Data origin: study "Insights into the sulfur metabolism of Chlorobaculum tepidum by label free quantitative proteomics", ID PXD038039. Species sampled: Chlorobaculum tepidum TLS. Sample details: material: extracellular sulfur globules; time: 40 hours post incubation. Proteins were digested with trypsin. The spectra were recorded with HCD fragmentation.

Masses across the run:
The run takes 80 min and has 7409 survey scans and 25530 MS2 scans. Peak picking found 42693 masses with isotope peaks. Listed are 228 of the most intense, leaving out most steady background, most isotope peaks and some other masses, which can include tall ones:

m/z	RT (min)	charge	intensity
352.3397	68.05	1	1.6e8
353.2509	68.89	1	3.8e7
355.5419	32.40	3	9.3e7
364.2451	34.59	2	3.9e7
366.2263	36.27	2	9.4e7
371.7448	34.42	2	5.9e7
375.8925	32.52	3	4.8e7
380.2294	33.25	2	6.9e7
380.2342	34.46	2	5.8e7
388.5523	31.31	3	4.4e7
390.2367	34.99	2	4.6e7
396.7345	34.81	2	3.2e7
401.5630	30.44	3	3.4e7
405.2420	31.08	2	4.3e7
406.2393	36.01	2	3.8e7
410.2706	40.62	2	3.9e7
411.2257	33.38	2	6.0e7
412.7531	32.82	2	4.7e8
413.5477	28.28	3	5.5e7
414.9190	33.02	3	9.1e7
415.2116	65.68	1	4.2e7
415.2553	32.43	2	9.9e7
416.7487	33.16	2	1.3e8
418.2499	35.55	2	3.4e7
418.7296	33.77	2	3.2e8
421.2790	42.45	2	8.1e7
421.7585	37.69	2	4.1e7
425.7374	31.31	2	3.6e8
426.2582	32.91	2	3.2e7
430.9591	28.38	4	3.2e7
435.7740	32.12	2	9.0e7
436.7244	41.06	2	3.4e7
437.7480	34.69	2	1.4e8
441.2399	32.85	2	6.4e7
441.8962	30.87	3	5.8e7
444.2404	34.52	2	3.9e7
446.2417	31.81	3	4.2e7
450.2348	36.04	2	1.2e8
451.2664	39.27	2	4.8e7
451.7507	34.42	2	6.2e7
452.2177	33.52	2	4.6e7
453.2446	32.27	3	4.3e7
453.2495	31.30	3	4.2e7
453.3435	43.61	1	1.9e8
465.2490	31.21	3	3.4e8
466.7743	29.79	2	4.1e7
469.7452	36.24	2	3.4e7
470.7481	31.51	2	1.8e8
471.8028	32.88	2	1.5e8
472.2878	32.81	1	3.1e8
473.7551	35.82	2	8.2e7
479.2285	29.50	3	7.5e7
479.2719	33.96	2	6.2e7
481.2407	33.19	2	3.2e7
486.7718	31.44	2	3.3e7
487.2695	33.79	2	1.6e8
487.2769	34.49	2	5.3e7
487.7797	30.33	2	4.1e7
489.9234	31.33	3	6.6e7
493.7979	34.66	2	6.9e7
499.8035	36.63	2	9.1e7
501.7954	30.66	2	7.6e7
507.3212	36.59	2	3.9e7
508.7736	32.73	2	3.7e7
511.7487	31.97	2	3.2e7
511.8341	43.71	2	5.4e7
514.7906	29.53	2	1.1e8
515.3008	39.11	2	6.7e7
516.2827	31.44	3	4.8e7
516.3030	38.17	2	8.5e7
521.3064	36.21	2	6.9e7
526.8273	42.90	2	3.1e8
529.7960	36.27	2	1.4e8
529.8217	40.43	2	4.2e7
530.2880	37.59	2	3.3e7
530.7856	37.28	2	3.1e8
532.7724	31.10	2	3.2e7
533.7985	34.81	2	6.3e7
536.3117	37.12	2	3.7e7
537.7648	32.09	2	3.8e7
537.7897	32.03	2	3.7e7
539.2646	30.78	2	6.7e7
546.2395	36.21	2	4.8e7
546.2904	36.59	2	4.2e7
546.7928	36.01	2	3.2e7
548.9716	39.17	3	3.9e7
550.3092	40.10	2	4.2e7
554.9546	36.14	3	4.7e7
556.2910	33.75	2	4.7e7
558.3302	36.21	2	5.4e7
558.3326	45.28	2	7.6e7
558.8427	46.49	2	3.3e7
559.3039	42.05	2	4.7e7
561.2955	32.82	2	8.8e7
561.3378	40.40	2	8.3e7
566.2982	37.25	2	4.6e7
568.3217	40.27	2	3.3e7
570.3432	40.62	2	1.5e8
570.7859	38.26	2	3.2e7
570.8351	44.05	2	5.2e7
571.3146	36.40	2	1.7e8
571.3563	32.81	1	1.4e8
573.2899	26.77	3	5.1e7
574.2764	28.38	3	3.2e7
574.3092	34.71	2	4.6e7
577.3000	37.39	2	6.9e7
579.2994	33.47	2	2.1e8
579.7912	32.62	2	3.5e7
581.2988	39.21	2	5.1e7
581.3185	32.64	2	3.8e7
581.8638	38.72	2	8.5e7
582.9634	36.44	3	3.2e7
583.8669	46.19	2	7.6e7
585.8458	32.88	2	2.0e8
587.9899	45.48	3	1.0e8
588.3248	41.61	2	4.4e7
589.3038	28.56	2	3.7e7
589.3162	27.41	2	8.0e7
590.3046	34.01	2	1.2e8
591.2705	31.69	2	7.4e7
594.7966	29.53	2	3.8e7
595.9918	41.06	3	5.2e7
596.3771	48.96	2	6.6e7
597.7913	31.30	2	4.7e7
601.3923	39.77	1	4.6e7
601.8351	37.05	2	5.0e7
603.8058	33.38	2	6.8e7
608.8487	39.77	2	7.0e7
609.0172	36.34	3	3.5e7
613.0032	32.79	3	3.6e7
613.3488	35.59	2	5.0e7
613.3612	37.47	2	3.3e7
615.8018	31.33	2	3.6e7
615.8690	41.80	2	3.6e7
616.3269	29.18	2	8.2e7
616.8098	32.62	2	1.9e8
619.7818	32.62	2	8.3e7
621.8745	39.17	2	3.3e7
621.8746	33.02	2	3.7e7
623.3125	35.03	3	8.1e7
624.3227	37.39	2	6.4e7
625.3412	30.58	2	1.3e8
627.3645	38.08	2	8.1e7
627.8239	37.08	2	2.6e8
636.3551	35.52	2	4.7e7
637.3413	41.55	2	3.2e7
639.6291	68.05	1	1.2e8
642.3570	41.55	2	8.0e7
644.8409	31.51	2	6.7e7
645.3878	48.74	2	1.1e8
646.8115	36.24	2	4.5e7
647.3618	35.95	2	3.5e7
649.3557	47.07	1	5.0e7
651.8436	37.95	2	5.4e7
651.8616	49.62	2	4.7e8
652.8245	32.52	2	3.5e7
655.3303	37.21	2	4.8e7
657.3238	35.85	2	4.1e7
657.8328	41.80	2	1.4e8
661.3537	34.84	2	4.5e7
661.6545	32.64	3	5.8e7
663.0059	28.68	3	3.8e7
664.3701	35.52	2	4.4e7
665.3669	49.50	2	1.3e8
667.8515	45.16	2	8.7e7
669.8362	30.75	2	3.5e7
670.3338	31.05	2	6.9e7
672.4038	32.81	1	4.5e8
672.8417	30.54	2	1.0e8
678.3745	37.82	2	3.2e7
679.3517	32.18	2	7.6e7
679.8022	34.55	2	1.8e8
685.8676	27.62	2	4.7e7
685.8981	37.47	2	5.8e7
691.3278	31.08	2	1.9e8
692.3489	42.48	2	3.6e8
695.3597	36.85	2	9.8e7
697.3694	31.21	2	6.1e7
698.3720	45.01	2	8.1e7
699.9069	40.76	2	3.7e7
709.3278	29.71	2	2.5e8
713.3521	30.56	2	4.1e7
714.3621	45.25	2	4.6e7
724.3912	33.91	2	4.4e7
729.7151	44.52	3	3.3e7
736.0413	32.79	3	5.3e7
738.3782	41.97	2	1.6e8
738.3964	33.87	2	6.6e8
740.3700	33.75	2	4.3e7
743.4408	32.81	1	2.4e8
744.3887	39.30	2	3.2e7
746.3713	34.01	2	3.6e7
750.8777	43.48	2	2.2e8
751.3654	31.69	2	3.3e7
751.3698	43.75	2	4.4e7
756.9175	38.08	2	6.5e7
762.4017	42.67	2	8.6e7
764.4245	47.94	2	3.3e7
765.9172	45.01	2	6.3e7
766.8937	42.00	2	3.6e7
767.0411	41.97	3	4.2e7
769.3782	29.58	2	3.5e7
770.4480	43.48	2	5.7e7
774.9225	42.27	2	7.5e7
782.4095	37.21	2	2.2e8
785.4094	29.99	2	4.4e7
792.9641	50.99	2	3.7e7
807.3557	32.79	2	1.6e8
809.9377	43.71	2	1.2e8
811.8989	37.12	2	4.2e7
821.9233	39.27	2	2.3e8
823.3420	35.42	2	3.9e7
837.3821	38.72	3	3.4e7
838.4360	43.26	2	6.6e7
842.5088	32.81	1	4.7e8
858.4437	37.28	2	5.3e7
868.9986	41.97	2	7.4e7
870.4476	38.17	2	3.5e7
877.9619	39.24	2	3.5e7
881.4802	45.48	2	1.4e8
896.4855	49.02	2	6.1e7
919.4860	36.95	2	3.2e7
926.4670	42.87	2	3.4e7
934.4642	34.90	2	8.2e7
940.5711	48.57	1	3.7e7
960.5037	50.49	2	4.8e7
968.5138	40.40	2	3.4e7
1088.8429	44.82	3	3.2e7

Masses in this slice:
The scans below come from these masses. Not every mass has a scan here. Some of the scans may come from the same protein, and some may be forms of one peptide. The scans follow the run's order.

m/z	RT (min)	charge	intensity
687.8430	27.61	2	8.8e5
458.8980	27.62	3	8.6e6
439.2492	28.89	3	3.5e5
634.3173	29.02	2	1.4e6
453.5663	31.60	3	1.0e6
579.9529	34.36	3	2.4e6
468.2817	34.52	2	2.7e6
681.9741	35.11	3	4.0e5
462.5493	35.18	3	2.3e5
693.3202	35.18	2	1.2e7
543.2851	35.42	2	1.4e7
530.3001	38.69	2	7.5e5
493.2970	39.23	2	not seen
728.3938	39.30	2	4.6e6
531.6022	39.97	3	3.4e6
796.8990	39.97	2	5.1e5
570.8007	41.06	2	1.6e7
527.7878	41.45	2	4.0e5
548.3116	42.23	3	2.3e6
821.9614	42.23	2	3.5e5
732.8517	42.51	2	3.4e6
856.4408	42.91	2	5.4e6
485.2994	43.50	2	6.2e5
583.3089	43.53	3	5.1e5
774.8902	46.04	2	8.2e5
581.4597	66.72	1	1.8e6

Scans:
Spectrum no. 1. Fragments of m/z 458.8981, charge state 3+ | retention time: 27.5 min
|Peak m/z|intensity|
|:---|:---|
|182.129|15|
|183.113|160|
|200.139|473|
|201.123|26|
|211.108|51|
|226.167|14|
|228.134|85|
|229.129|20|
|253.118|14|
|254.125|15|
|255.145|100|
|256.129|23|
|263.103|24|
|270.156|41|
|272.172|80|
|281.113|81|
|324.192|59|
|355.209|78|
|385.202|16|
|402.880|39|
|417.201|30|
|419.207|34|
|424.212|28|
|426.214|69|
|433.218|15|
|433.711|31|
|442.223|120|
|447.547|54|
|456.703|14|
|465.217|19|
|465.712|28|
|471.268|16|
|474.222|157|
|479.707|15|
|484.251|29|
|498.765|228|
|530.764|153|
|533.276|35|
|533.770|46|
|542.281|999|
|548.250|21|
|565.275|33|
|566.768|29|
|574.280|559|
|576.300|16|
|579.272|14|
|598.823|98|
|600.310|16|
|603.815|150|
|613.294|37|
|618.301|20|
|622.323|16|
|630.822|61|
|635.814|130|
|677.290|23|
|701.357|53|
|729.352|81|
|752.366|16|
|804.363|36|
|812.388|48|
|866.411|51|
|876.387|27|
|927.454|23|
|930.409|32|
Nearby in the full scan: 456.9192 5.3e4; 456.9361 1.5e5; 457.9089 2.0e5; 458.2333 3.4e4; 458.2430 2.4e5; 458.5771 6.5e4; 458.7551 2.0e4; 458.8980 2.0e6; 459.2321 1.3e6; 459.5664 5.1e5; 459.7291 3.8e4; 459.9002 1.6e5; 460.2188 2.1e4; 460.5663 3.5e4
First choice: NLSINREEM(+15.99)PR
Confidence: 99%
Alternatives: n/a
Source protein: Threonine--tRNA ligase (thrS, Q8KAN0)
Peak labels: 200.139 a2, 211.108 b2-NH3, 228.134 b2, 255.145 y2-NH3, 272.172 y2, 355.209 y3-CH4SO, 385.202 y6-CH4SO++, 417.201 y6++, 419.207 y3, 442.223 y7-CH4SO++, 465.217 y7-H2O++, 465.712 y7-NH3++, 471.268 internal SINR, 474.222 y7++, 484.251 y4-CH4SO, 498.765 y8-CH4SO++, 530.764 y8++, 542.281 y9-CH4SO++, 548.250 y4, 565.275 y9-H2O++, 574.280 y9++, 598.823 y10-CH4SO++, 613.294 y5-CH4SO, 630.822 y10++, 677.290 y5, 930.409 y7-NH3

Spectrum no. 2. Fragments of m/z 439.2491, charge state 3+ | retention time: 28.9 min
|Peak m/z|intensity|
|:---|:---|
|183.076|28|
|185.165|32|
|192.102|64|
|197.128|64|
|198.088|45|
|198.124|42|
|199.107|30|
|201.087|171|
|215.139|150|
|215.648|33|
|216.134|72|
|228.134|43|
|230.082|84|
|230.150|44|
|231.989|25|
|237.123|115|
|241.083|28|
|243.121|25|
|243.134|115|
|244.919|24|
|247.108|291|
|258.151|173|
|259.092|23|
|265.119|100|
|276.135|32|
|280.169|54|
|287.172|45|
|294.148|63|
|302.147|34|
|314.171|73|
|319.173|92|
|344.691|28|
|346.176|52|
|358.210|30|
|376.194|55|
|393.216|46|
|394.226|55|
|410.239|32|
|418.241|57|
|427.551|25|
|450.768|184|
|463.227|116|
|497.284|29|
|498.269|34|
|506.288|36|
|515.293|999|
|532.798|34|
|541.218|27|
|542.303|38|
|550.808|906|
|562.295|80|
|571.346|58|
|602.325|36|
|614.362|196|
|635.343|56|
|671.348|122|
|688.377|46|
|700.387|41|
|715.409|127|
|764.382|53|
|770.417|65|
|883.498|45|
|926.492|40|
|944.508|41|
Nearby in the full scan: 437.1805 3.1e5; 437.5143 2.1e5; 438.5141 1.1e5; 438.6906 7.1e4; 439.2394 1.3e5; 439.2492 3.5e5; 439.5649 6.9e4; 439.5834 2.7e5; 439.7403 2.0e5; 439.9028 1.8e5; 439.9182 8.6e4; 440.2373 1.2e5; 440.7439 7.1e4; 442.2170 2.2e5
First choice: SKAELVEEVRR
Confidence: 99%
Alternatives: n/a
Source protein: Type I restriction enzyme endonuclease subunit (hsdR, Q8KBB1)
Peak labels: 183.076 internal AE-H2O, 198.124 b2-H2O, 199.107 b2-NH3, 201.087 internal AE, 215.139 internal EL-CO, 215.648 y3++, 216.134 b2, 241.083 internal EE-H2O, 243.134 internal EL, 259.092 internal EE, 280.169 y4++, 287.172 b3, 314.171 internal AEL, 344.691 y5++, 394.226 y6++, 410.239 y10+++, 450.768 y7++, 506.288 y8-H2O++, 515.293 y8++, 542.303 y4-NH3, 550.808 y9++, 671.348 y5-NH3, 688.377 y5, 770.417 y6-NH3, 883.498 y7-NH3
Probably mixed in: YTVPVSGR, 2+, precursor 439.74. Ions: 265.119 b2, 319.173 y3, 418.241 y4, 614.362 y6, 715.409 y7

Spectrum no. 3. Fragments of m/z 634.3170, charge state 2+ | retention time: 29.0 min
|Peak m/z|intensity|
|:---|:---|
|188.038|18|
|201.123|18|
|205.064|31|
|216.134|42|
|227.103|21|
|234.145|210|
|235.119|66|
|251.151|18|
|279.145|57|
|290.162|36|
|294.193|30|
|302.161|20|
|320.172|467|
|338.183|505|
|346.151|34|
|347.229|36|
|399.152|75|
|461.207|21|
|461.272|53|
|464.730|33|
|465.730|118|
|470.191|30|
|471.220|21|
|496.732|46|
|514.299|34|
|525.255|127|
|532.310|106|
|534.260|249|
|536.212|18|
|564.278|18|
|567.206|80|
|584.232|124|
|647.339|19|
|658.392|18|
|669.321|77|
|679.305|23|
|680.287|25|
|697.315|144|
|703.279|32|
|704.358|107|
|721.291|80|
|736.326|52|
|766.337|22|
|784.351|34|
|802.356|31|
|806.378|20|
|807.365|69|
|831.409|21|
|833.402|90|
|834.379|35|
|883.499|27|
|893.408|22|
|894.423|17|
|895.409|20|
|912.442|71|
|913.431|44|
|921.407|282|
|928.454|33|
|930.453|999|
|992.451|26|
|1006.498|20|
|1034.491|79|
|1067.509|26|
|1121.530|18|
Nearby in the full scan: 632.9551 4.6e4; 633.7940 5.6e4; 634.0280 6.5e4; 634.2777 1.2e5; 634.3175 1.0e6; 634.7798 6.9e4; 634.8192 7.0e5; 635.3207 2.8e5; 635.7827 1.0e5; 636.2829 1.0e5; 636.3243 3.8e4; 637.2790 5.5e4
First choice: LSHLDPENQSK
Confidence: 75%
Alternatives: n/a
Peak labels: 201.123 b2, 216.134 y2-H2O, 227.103 internal PE, 234.145 y2, 251.151 internal HL, 320.172 b3-H2O, 338.183 b3, 465.730 y8++, 525.255 y9-H2O++, 534.260 y9++, 912.442 y8-H2O, 913.431 y8-NH3, 930.453 y8, 1006.498 a9, 1034.491 b9, 1067.509 y9, 1121.530 b10

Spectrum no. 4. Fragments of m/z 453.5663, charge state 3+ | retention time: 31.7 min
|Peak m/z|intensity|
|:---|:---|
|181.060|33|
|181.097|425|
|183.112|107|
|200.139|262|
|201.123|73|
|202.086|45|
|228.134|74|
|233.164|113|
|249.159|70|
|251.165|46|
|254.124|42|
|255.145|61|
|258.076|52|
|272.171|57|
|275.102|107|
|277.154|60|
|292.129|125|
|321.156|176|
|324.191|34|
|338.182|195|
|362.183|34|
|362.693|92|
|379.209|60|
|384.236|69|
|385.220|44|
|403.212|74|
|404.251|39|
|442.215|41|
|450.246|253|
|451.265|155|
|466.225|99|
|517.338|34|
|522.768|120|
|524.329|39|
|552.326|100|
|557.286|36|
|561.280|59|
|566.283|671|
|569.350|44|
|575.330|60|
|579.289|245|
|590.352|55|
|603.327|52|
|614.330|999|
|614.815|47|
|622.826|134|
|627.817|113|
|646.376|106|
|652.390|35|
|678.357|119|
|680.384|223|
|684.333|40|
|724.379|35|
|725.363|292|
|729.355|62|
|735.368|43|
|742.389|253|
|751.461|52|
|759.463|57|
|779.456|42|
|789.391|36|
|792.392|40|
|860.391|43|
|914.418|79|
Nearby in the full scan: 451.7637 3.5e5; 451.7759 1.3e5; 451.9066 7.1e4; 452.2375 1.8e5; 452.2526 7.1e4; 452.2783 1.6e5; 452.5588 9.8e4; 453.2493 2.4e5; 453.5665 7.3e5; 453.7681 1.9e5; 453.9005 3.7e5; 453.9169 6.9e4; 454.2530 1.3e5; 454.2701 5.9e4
Relative to scan 1, the neutral mass is about 16.00 Da lighter. The peaks in common include scan 1's b2 and y2. Moved by the same mass, divided by the ion's charge: scan 1's y3 to 403.212, y7++ to 466.225, y8++ to 522.768, y9++ to 566.283, y10++ to 622.826.
First choice: NLSINREEMPR
Confidence: 99%
Alternatives: n/a
Source protein: Threonine--tRNA ligase (thrS, Q8KAN0)
Peak labels: 200.139 a2, 228.134 b2, 255.145 y2-NH3, 272.171 y2, 403.212 y3, 466.225 y7++, 522.768 y8++, 566.283 y9++, 622.826 y10++, 680.384 b6-H2O, 914.418 y7-NH3
Probably mixed in: LNRPAQVEAGFR, 3+, precursor 453.25. Ions: 379.209 y3, 384.236 b3, 450.246 y4, 552.326 b5, 579.289 y5, 678.357 y6, 779.456 b7

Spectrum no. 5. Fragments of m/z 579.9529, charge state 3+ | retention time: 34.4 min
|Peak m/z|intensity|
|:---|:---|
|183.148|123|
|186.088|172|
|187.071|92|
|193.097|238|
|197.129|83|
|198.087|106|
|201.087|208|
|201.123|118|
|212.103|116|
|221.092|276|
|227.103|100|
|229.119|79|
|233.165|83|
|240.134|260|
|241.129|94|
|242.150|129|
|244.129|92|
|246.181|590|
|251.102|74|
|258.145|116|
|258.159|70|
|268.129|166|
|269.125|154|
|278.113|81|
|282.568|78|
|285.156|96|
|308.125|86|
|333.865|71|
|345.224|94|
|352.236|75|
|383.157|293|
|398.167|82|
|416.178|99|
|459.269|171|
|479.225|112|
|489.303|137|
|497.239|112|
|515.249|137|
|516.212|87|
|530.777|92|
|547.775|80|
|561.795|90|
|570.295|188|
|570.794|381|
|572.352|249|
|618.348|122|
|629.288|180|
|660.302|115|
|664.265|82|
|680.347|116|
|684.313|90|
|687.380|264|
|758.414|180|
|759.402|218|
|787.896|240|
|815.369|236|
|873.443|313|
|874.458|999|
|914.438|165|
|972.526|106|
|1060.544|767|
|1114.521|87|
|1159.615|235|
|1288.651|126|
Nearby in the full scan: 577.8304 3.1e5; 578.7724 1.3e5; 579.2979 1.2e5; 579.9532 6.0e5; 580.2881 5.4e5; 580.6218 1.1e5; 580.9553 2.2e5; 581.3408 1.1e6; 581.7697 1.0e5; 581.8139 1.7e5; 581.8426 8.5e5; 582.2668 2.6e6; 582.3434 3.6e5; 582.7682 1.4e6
First choice: YGGTAEVWGQAEKDVK
Confidence: 99%
Alternatives: n/a
Source protein: Threonine--tRNA ligase (thrS, Q8KAN0)
Peak labels: 193.097 a2, 221.092 b2, 246.181 y2, 278.113 b3, 489.303 y4, 530.777 y9++, 618.348 y5, 660.302 b7-H2O, 680.347 y12++, 787.896 y15++, 874.458 y8, 1060.544 y9, 1159.615 y10, 1288.651 y11

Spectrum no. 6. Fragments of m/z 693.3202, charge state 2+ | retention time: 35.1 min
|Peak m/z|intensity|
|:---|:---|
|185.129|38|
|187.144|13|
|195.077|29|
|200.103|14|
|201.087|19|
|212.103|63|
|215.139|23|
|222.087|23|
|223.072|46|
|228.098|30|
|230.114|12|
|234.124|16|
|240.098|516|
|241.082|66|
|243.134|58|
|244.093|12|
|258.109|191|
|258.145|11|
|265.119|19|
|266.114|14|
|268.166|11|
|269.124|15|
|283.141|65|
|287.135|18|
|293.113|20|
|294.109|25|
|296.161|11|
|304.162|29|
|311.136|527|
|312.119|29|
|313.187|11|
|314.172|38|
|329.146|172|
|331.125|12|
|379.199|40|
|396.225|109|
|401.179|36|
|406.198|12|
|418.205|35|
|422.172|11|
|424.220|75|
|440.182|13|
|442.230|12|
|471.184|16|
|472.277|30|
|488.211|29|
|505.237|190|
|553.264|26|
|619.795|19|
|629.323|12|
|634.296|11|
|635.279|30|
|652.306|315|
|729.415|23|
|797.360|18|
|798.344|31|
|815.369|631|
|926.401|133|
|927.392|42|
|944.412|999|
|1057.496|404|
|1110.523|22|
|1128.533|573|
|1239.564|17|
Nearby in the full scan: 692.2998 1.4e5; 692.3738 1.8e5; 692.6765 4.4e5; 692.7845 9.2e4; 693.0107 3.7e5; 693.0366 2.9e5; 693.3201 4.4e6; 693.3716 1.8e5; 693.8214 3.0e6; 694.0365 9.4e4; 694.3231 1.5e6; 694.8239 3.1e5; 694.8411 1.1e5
First choice: EQAIEYFSNER
Confidence: 99%
Alternatives: n/a
Source protein: Threonine--tRNA ligase (thrS, Q8KAN0)
Peak labels: 185.129 internal AI, 200.103 internal QA, 215.139 internal IE-CO, 230.114 a2, 240.098 b2-H2O, 241.082 b2-NH3, 243.134 internal IE, 244.093 internal NE, 258.109 b2, 265.119 internal EY-CO, 287.135 y2-NH3, 293.113 internal EY, 296.161 internal AIE-H2O, 304.162 y2, 311.136 b3-H2O, 312.119 b3-NH3, 313.187 internal QAI, 314.172 internal AIE, 329.146 b3, 331.125 internal SNE, 401.179 y3-NH3, 406.198 internal IEY, 418.205 y3, 422.172 internal EYF-H2O, 424.220 b4-H2O, 440.182 internal EYF, 442.230 b4, 488.211 y4-NH3, 505.237 y4, 553.264 b5-H2O, 619.795 y10-H2O++, 634.296 y5-H2O, 635.279 y5-NH3, 652.306 y5, 797.360 y6-H2O, 798.344 y6-NH3, 815.369 y6, 926.401 y7-H2O, 927.392 y7-NH3, 944.412 y7, 1057.496 y8, 1110.523 y9-H2O, 1128.533 y9, 1239.564 y10-NH3

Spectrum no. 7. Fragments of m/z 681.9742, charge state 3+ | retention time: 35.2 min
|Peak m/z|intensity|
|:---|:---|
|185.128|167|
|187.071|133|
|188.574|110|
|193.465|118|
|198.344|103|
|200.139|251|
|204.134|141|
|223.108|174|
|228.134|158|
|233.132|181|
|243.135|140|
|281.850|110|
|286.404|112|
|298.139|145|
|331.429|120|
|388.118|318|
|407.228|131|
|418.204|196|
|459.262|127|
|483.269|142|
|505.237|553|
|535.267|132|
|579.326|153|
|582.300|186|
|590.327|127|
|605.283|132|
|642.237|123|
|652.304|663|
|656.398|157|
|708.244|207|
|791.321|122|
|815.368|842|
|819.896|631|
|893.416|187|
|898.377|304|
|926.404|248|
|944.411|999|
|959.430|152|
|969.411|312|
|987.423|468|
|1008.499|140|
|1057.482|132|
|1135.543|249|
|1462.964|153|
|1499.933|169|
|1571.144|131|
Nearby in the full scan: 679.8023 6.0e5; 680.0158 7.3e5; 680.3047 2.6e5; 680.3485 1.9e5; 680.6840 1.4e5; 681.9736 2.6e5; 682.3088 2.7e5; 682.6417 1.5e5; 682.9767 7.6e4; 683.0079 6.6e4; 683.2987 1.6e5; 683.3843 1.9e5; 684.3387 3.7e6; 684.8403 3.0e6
Relative to scan 6, the neutral mass is about 658.27 Da heavier. Shared peaks include scan 6's y3, y4, y5, y6 and y7. Shifted by that mass: scan 6's b3 to 987.423 (b8 here).
First choice: EEM(+15.99)PREQAIEYFSNER
Confidence: 99%
Alternatives: n/a
Source protein: Threonine--tRNA ligase (thrS, Q8KAN0)
Peak labels: 185.128 internal AI, 243.135 internal IE, 388.118 b3-H2O, 418.204 y3, 505.237 y4, 582.300 internal PREQA, 652.304 y5, 815.368 y6, 819.896 y13++, 893.416 y14++, 898.377 b7-H2O, 926.404 y7-H2O, 944.411 y7, 959.430 a8, 969.411 b8-H2O, 987.423 b8

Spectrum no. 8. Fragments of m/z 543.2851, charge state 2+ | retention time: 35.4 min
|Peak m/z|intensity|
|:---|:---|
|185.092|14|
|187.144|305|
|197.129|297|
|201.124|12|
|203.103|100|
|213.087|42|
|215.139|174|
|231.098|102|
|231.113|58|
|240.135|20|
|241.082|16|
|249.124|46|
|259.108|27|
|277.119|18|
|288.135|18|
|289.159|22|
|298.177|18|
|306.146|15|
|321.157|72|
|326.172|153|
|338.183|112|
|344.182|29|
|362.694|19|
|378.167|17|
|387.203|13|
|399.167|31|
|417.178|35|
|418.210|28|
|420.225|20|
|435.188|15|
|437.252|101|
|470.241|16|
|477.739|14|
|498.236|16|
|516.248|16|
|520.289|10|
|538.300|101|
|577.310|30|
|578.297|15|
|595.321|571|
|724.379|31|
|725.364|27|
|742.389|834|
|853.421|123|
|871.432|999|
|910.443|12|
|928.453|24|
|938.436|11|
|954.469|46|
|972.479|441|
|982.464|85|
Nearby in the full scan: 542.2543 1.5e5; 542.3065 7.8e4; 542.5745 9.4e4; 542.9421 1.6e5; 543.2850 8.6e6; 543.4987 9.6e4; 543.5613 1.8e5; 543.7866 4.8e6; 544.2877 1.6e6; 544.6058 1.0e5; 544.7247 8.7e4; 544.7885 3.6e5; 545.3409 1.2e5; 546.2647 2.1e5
First choice: LTEFGTVYR
Confidence: 99%
Alternatives: n/a
Source protein: Threonine--tRNA ligase (thrS, Q8KAN0)
Peak labels: 187.144 a2, 197.129 b2-H2O, 201.124 internal TV, 203.103 internal TE-CO, 213.087 internal TE-H2O, 215.139 b2, 231.098 internal TE, 249.124 internal EF-CO, 259.108 internal EF-H2O, 277.119 internal EF, 288.135 internal FGT-H2O, 289.159 y5-H2O++, 306.146 internal FGT, 321.157 y2-NH3, 326.172 b3-H2O, 338.183 y2, 344.182 b3, 362.694 y6-H2O++, 378.167 internal TEF, 420.225 y3-NH3, 435.188 internal TEFG, 437.252 y3, 477.739 y8-H2O++, 520.289 y4-H2O, 538.300 y4, 577.310 y5-H2O, 578.297 y5-NH3, 595.321 y5, 724.379 y6-H2O, 725.364 y6-NH3, 742.389 y6, 853.421 y7-H2O, 871.432 y7, 954.469 y8-H2O, 972.479 y8

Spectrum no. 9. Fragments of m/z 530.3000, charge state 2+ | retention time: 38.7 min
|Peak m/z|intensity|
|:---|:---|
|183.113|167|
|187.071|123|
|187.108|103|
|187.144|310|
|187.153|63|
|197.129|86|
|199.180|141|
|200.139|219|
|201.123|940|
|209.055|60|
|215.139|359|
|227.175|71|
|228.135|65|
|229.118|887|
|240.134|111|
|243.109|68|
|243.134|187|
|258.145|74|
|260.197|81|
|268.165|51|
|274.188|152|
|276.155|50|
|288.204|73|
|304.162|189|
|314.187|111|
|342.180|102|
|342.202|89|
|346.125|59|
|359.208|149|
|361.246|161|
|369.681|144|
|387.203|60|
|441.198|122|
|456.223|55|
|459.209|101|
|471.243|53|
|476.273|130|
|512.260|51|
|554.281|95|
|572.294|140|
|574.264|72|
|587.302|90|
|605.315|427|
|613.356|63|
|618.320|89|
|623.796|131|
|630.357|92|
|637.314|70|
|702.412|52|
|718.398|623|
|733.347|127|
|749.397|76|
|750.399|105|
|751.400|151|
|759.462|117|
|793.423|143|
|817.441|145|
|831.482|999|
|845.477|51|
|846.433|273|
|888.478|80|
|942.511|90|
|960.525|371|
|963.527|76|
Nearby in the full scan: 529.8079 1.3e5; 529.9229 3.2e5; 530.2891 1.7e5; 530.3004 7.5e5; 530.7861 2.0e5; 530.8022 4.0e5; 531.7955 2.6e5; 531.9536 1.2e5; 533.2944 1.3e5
First choice: VEILEDTLK
Confidence: 99%
Alternatives: n/a
Source protein: Threonine--tRNA ligase (thrS, Q8KAN0)
Peak labels: 187.144 internal TL-CO, 197.129 internal TL-H2O, 199.180 internal IL-CO, 201.123 a2, 215.139 internal TL, 227.175 internal IL, 229.118 b2, 243.134 internal EI, 260.197 y2, 342.202 b3, 346.125 internal EDT, 361.246 y3, 459.209 internal LEDT, 471.243 internal ILED, 476.273 y4, 587.302 y5-H2O, 605.315 y5, 718.398 y6, 831.482 y7, 942.511 y8-H2O, 960.525 y8

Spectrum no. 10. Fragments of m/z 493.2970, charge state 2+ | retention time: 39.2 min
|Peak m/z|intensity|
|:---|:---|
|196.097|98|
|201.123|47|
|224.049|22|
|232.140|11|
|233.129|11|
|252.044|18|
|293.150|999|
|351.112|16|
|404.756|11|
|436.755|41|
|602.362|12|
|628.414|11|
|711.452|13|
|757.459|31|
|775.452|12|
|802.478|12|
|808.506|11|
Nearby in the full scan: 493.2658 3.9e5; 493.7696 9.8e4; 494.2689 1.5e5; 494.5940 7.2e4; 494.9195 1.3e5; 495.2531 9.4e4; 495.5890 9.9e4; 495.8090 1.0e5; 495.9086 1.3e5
First choice: IPAM(+15.99)LVIGR
Confidence: 90%
Alternatives: n/a
Source protein: Threonine--tRNA ligase (thrS, Q8KAN0)
Peak labels: 232.140 y2, 404.756 y8-CH4SO++, 436.755 y8++, 711.452 y7-CH4SO, 775.452 y7, 808.506 y8-CH4SO

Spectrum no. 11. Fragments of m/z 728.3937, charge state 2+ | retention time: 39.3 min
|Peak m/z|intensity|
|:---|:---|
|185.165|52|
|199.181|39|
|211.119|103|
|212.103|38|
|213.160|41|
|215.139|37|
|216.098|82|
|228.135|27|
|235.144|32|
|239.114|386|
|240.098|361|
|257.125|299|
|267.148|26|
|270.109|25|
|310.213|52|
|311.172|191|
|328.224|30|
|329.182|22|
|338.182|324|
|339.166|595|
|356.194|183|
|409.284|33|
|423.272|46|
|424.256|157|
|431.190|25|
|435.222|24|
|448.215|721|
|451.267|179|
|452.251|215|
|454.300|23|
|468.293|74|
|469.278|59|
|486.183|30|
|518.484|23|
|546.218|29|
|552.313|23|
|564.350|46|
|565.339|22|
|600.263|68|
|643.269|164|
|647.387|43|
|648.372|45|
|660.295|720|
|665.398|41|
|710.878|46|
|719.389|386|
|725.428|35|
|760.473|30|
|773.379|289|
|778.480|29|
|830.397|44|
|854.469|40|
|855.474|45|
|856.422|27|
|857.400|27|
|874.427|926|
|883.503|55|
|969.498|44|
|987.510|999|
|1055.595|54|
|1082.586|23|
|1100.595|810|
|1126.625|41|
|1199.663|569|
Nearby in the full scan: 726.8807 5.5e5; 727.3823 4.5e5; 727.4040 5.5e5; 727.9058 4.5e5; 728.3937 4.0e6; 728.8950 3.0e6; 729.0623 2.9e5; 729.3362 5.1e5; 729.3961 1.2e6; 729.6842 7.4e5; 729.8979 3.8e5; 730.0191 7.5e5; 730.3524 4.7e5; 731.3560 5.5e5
First choice: QQVIITLPDGSER
Confidence: 99%
Alternatives: n/a
Source protein: Threonine--tRNA ligase (thrS, Q8KAN0)
Peak labels: 185.165 internal VI-CO, 213.160 internal VI, 215.139 internal IT, 228.135 internal QV, 239.114 b2-H2O, 240.098 b2-NH3, 257.125 b2, 270.109 internal PDG, 310.213 internal IIT-H2O, 328.224 internal IIT, 338.182 b3-H2O, 339.166 b3-NH3, 356.194 b3, 431.190 y4-NH3, 448.215 y4, 451.267 b4-H2O, 452.251 b4-NH3, 454.300 internal QVII, 469.278 b4, 486.183 internal PDGSE, 546.218 y5-NH3, 564.350 b5-H2O, 565.339 b5-NH3, 643.269 y6-NH3, 660.295 y6, 665.398 b6-H2O, 719.389 precursor-H2O++, 773.379 y7, 778.480 b7-H2O, 856.422 y8-H2O, 857.400 y8-NH3, 874.427 y8, 969.498 y9-H2O, 987.510 y9, 1082.586 y10-H2O, 1100.595 y10, 1199.663 y11
Probably mixed in: SQIASLEASVPPVR, 2+, precursor 727.40. Ions: 216.098 b2, 329.182 b3, 468.293 y4, 725.428 y7, 854.469 y8

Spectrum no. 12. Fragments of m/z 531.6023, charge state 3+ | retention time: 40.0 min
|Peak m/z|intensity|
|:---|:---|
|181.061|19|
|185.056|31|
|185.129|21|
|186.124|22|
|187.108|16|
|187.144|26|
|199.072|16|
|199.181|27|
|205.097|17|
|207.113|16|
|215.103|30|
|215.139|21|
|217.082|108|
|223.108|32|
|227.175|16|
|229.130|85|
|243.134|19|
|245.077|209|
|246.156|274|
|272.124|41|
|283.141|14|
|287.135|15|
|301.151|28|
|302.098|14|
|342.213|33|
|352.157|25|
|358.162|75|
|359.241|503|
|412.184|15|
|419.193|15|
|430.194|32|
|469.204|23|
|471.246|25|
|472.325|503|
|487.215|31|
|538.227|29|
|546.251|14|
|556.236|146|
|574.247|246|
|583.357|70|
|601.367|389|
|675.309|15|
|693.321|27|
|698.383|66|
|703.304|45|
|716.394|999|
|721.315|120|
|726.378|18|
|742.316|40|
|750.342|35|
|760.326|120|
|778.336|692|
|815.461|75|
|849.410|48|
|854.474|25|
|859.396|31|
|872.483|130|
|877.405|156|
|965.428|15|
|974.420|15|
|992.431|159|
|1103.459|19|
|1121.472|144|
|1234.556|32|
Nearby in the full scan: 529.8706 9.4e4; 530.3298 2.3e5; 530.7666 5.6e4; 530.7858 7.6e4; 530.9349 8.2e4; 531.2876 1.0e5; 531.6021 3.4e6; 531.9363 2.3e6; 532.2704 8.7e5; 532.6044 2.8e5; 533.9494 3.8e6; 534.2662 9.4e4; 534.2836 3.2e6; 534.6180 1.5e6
First choice: KGDEGSFGVDELIAR
Confidence: 99%
Alternatives: n/a
Source protein: Threonine--tRNA ligase (thrS, Q8KAN0)
Peak labels: 185.129 internal IA, 186.124 b2, 187.108 internal VD-CO, 199.181 internal LI-CO, 205.097 internal FG, 215.103 internal VD, 215.139 internal EL-CO, 217.082 internal DE-CO, 227.175 internal LI, 229.130 y2-NH3, 243.134 internal EL, 245.077 internal DE, 246.156 y2, 272.124 internal GVD, 283.141 b3-H2O, 301.151 b3, 302.098 internal GDE, 342.213 y3-NH3, 352.157 b7-H2O++, 358.162 internal DEL, 359.241 y3, 412.184 b4-H2O, 419.193 internal FGVD, 430.194 b4, 469.204 b5-H2O, 471.246 internal DELI, 472.325 y4, 487.215 b5, 546.251 a6, 556.236 b6-H2O, 574.247 b6, 583.357 y5-H2O, 601.367 y5, 693.321 a7, 698.383 y6-H2O, 703.304 b7-H2O, 716.394 y6, 721.315 b7, 750.342 a8, 760.326 b8-H2O, 778.336 b8, 815.461 y7, 849.410 a9, 854.474 y8-H2O, 859.396 b9-H2O, 872.483 y8, 877.405 b9, 974.420 b10-H2O, 992.431 b10, 1103.459 b11-H2O, 1121.472 b11, 1234.556 b12

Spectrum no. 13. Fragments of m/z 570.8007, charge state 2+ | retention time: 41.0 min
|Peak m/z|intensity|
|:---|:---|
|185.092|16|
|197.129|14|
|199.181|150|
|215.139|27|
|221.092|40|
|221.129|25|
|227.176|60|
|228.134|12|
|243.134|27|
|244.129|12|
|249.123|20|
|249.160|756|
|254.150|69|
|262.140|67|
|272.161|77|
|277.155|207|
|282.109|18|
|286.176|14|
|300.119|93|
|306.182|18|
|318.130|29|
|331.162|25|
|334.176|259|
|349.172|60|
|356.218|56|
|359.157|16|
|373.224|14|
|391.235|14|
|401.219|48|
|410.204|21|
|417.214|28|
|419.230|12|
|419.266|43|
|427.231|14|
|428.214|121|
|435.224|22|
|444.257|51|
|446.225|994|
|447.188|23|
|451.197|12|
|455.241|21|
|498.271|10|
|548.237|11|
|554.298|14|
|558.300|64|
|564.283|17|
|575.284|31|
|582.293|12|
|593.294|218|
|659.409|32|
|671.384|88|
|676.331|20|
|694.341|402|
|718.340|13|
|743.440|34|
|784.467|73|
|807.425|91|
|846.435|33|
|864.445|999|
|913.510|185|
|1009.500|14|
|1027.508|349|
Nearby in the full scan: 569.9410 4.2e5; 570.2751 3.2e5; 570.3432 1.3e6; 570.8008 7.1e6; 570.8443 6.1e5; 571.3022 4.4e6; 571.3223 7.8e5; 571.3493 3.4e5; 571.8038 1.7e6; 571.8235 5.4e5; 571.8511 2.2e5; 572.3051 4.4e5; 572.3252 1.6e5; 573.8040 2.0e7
First choice: IYGITFPSDK
Confidence: 99%
Alternatives: n/a
Source protein: Threonine--tRNA ligase (thrS, Q8KAN0)
Peak labels: 185.092 internal PS, 197.129 internal IT-H2O, 215.139 internal IT, 221.092 internal YG, 221.129 internal TF-CO, 244.129 y2-H2O, 249.123 internal TF, 249.160 a2, 254.150 internal GIT-H2O, 262.140 y2, 272.161 internal GIT, 277.155 b2, 282.109 internal PSD-H2O, 300.119 internal PSD, 306.182 a3, 331.162 y3-H2O, 334.176 b3, 349.172 y3, 419.230 internal GITF, 428.214 y4-H2O, 435.224 internal YGIT, 446.225 y4, 447.188 internal FPSD, 575.284 y5-H2O, 593.294 y5, 676.331 y6-H2O, 694.341 y6, 807.425 y7, 846.435 y8-H2O, 864.445 y8, 1009.500 y9-H2O, 1027.508 y9
Probably mixed in: LIEIINPTAR, 2+, precursor 570.34. Ions: 227.176 b2, 356.218 b3, 444.257 y4, 558.300 y5, 671.384 y6, 784.467 y7, 913.510 y8

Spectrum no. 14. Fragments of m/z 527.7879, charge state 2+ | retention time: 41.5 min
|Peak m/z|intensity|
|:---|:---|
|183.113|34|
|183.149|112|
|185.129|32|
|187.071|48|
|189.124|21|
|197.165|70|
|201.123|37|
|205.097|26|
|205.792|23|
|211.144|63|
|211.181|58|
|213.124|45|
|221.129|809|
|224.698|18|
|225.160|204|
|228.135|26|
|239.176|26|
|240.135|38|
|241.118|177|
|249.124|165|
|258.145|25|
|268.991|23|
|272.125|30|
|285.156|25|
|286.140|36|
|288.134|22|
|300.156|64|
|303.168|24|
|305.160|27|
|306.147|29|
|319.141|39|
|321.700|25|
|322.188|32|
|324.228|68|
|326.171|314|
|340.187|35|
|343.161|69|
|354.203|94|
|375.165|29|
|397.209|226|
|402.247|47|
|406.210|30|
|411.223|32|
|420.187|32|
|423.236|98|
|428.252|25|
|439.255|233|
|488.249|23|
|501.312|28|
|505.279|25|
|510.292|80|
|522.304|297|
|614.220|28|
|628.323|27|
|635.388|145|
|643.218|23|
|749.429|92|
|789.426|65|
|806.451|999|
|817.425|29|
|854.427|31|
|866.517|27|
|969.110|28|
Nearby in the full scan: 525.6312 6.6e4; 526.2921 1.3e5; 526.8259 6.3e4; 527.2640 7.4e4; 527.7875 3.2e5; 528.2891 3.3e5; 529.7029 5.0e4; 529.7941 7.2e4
First choice: TFGNIVTFR
Confidence: 99%
Alternatives: n/a
Source protein: Type I restriction enzyme endonuclease subunit (hsdR, Q8KBB1)
Peak labels: 183.113 internal VT-H2O, 201.123 internal VT, 205.097 internal FG, 221.129 a2, 228.135 internal NI, 249.124 b2, 285.156 internal GNI, 288.134 b3-H2O, 305.160 y2-NH3, 306.147 b3, 319.141 internal FGN, 322.188 y2, 406.210 y3-NH3, 420.187 b4, 423.236 y3, 428.252 internal NIVT, 505.279 y4-NH3, 522.304 y4, 635.388 y5, 749.429 y6, 789.426 y7-NH3, 806.451 y7

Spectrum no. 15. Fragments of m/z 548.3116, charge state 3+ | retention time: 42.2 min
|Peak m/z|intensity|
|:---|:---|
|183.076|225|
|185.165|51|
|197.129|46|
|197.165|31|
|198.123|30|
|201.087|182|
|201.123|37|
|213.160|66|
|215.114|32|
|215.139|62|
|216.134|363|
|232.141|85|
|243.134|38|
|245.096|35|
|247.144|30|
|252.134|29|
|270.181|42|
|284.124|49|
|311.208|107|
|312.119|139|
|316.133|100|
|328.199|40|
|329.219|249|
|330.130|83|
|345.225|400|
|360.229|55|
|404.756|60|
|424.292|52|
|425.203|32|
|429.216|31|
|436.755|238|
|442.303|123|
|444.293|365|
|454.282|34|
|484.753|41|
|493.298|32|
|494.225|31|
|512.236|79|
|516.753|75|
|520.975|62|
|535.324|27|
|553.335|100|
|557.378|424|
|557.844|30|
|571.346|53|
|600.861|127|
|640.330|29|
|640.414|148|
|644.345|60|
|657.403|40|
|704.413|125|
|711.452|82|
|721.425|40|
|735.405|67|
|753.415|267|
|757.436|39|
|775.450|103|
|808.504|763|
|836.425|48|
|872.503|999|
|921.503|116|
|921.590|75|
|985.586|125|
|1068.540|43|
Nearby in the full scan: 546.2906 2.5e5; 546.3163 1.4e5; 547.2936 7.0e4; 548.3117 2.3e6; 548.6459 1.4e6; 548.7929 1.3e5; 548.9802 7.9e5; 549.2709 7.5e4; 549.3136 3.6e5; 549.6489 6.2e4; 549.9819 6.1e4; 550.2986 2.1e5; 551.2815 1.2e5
Relative to scan 10, the neutral mass is about 657.33 Da heavier. Recurring here: that scan's y2, y7 and y8++.
First choice: EAELSKIPAM(+15.99)LVIGR
Confidence: 99%
Alternatives: n/a
Source protein: Threonine--tRNA ligase (thrS, Q8KAN0)
Peak labels: 183.076 b2-H2O, 185.165 internal LV-CO, 198.123 internal SK-H2O, 201.087 b2, 201.123 internal LS, 213.160 internal LV, 215.114 y2-NH3, 215.139 internal EL-CO, 216.134 internal SK, 232.141 y2, 243.134 internal EL, 270.181 internal VIG, 311.208 internal LSK-H2O, 312.119 b3-H2O, 316.133 internal PAM(+15.99), 328.199 y3-NH3, 329.219 internal LSK, 330.130 b3, 345.225 y3, 404.756 y8-CH4SO++, 425.203 b4-H2O, 429.216 internal IPAM(+15.99), 436.755 y8++, 442.303 internal LSKI, 444.293 y4, 493.298 y9++, 512.236 b5-H2O, 557.378 y5, 600.861 y11++, 640.330 b6-H2O, 640.414 y6-CH4SO, 657.403 y12++, 704.413 y6, 711.452 y7-CH4SO, 753.415 b7-H2O, 757.436 y14++, 775.450 y7, 808.504 y8-CH4SO, 872.503 y8, 921.503 b9-H2O, 921.590 y9-CH4SO, 985.586 y9, 1068.540 b10-H2O

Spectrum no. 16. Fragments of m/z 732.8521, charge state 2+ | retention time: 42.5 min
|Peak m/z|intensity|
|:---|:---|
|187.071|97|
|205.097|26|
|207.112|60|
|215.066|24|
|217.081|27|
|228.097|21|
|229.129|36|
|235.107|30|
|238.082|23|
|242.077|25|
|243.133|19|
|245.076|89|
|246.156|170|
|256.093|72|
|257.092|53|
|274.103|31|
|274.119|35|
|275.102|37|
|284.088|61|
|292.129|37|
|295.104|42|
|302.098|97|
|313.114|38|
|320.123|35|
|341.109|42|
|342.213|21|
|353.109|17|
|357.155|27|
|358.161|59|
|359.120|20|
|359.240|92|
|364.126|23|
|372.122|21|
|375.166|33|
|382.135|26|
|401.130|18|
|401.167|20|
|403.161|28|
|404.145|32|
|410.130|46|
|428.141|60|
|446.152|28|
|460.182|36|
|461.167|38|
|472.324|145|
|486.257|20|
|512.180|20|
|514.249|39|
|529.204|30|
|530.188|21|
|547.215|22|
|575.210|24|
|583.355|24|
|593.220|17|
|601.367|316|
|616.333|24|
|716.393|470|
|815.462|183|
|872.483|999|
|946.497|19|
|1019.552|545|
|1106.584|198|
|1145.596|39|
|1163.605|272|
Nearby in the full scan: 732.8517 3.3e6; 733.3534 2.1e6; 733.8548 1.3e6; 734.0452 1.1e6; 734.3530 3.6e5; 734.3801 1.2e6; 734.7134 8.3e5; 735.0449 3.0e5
Compared with scan 12, this peptide measures about 128.10 Da lighter. Recurring here: scan 12's y2, y3, y4, y5, y6, y7 and y8. Moved by the same mass: scan 12's b4 to 302.098 (b3 here), b5 to 359.120 (b4 here), b6 to 446.152 (b5 here), b7 to 593.220 (b6 here).
First choice: GDEGSFGVDELIAR
Confidence: 99%
Alternatives: n/a
Source protein: Threonine--tRNA ligase (thrS, Q8KAN0)
Peak labels: 187.071 internal EG, 205.097 internal FG, 207.112 internal SF-CO, 217.081 internal DE-CO, 229.129 y2-NH3, 235.107 internal SF, 243.133 internal EL, 245.076 internal DE, 246.156 y2, 274.103 a3, 274.119 internal GSF-H2O, 284.088 b3-H2O, 292.129 internal GSF, 302.098 b3, 341.109 b4-H2O, 342.213 y3-NH3, 358.161 internal DEL, 359.120 b4, 359.240 y3, 401.167 internal GVDE, 428.141 b5-H2O, 446.152 b5, 472.324 y4, 575.210 b6-H2O, 583.355 y5-H2O, 593.220 b6, 601.367 y5, 716.393 y6, 815.462 y7, 872.483 y8, 1019.552 y9, 1106.584 y10, 1145.596 y11-H2O, 1163.605 y11

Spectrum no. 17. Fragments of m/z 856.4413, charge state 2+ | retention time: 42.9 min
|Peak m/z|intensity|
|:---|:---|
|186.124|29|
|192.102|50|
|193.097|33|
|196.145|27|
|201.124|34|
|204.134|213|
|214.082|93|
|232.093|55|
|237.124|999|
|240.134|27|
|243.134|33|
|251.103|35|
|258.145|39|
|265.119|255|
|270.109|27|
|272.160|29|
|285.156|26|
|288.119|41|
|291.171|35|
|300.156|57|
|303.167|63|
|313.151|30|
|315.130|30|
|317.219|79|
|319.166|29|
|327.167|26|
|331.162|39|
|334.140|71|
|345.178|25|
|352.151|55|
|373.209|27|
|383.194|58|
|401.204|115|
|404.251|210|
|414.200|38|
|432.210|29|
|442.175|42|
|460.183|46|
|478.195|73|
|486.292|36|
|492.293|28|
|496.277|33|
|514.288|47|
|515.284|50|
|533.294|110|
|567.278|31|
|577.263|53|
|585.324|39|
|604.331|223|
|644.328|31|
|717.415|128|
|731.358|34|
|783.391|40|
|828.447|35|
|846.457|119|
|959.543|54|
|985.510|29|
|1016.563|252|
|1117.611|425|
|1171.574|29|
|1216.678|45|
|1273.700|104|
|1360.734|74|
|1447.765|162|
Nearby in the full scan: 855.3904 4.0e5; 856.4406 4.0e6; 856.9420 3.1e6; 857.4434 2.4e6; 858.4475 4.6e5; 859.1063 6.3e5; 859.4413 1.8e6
First choice: TYSSGVTGLEIAESIGK
Confidence: 99%
Alternatives: n/a
Source protein: Threonine--tRNA ligase (thrS, Q8KAN0)
Peak labels: 186.124 y2-H2O, 201.124 internal VT, 204.134 y2, 214.082 internal SSG-H2O, 232.093 internal SSG, 237.124 a2, 240.134 internal GVT-H2O, 243.134 internal LE, 251.103 internal YS, 258.145 internal GVT, 265.119 b2, 270.109 internal AES-H2O, 272.160 internal TGL, 288.119 internal AES, 300.156 internal GLE, 317.219 y3, 331.162 internal SSGV, 334.140 b3-H2O, 345.178 internal SGVT, 352.151 b3, 401.204 internal TGLE, 404.251 y4, 478.195 b5-H2O, 515.284 y5-H2O, 533.294 y5, 577.263 b6-H2O, 604.331 y6, 717.415 y7, 828.447 y8-H2O, 846.457 y8, 959.543 y9, 1016.563 y10, 1117.611 y11, 1216.678 y12, 1273.700 y13, 1360.734 y14, 1447.765 y15

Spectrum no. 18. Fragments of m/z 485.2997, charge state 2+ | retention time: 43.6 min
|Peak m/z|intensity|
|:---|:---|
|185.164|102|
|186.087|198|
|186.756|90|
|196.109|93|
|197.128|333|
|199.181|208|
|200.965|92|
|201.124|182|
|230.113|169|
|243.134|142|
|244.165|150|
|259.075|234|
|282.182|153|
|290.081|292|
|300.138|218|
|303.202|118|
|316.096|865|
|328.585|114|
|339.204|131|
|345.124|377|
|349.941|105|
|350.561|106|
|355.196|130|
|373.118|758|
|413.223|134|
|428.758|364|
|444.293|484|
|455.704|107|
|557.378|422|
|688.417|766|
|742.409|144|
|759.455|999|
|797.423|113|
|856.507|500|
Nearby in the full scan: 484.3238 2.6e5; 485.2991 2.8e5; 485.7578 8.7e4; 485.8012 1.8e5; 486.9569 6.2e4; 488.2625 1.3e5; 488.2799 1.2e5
First choice: IPAMLVIGR
Confidence: 99%
Alternatives: n/a
Source protein: Threonine--tRNA ligase (thrS, Q8KAN0)
Peak labels: 282.182 b3, 300.138 internal PAM, 413.223 b4, 428.758 y8++, 444.293 y4, 557.378 y5, 688.417 y6, 759.455 y7, 856.507 y8

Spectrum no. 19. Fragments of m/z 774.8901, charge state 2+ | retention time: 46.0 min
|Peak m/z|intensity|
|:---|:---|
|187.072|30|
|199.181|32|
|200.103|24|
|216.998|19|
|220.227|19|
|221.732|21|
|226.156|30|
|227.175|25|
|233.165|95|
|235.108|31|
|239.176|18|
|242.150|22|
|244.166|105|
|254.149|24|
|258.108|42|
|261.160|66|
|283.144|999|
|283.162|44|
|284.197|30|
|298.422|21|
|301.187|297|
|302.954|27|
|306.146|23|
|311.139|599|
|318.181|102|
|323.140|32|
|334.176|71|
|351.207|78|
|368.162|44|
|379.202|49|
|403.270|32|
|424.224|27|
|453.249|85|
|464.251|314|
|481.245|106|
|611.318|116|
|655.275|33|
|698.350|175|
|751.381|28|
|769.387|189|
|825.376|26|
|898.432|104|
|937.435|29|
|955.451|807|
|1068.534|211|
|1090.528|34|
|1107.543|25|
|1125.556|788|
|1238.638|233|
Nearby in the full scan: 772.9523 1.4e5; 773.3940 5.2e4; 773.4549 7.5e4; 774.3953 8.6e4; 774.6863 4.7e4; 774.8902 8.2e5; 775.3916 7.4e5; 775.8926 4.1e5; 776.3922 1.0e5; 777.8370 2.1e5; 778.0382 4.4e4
First choice: YFIGIGEASFYGPK
Confidence: 99%
Alternatives: n/a
Source protein: Threonine--tRNA ligase (thrS, Q8KAN0)
Peak labels: 187.072 internal GE, 226.156 y2-H2O, 233.165 internal FI-CO, 235.108 internal SF, 244.166 y2, 258.108 internal GEA, 261.160 internal FI, 283.144 a2, 284.197 internal IGI, 301.187 y3, 306.146 internal ASF, 311.139 b2, 318.181 internal FIG, 368.162 internal FYG, 424.224 b3, 453.249 a4, 464.251 y4, 481.245 b4, 611.318 y5, 698.350 y6, 751.381 y7-H2O, 769.387 y7, 898.432 y8, 937.435 y9-H2O, 955.451 y9, 1068.534 y10, 1107.543 y11-H2O, 1125.556 y11, 1238.638 y12

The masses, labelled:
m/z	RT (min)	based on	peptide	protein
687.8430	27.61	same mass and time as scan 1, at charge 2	NLSINREEM(+15.99)PR	thrS
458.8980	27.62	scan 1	NLSINREEM(+15.99)PR	thrS
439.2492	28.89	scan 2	SKAELVEEVRR	hsdR
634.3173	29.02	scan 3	LSHLDPENQSK (uncertain)	-
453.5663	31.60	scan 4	NLSINREEMPR	thrS
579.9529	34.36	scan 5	YGGTAEVWGQAEKDVK	thrS
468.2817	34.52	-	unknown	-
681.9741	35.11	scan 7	EEM(+15.99)PREQAIEYFSNER	thrS
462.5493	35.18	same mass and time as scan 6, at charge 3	EQAIEYFSNER	thrS
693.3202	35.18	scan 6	EQAIEYFSNER	thrS
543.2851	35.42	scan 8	LTEFGTVYR	thrS
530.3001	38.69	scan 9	VEILEDTLK	thrS
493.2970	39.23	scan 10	IPAM(+15.99)LVIGR	thrS
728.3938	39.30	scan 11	QQVIITLPDGSER	thrS
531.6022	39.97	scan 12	KGDEGSFGVDELIAR	thrS
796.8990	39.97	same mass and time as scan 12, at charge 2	KGDEGSFGVDELIAR	thrS
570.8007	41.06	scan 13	IYGITFPSDK	thrS
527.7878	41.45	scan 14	TFGNIVTFR	hsdR
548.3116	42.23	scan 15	EAELSKIPAM(+15.99)LVIGR	thrS
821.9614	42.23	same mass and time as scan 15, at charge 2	EAELSKIPAM(+15.99)LVIGR	thrS
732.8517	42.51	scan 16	GDEGSFGVDELIAR	thrS
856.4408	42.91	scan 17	TYSSGVTGLEIAESIGK	thrS
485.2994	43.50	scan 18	IPAMLVIGR	thrS
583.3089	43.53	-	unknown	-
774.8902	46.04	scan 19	YFIGIGEASFYGPK	thrS
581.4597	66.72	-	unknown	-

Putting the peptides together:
- Scans 1, 4, 5, 6, 7, 8, 9, 10, 11, 12, 13, 15, 16, 17, 18 and 19: 14 peptides of Threonine--tRNA ligase (thrS, Q8KAN0). These scans cover residues 9-38, 140-161, 167-175, 228-237, 372-380, 448-463, 473-486, 605-619 and 634-648 of its 657 residues.
- Scans 2 and 14: 2 peptides of Type I restriction enzyme endonuclease subunit (hsdR, Q8KBB1). These scans cover residues 739-747 and 947-957 of its 1079 residues.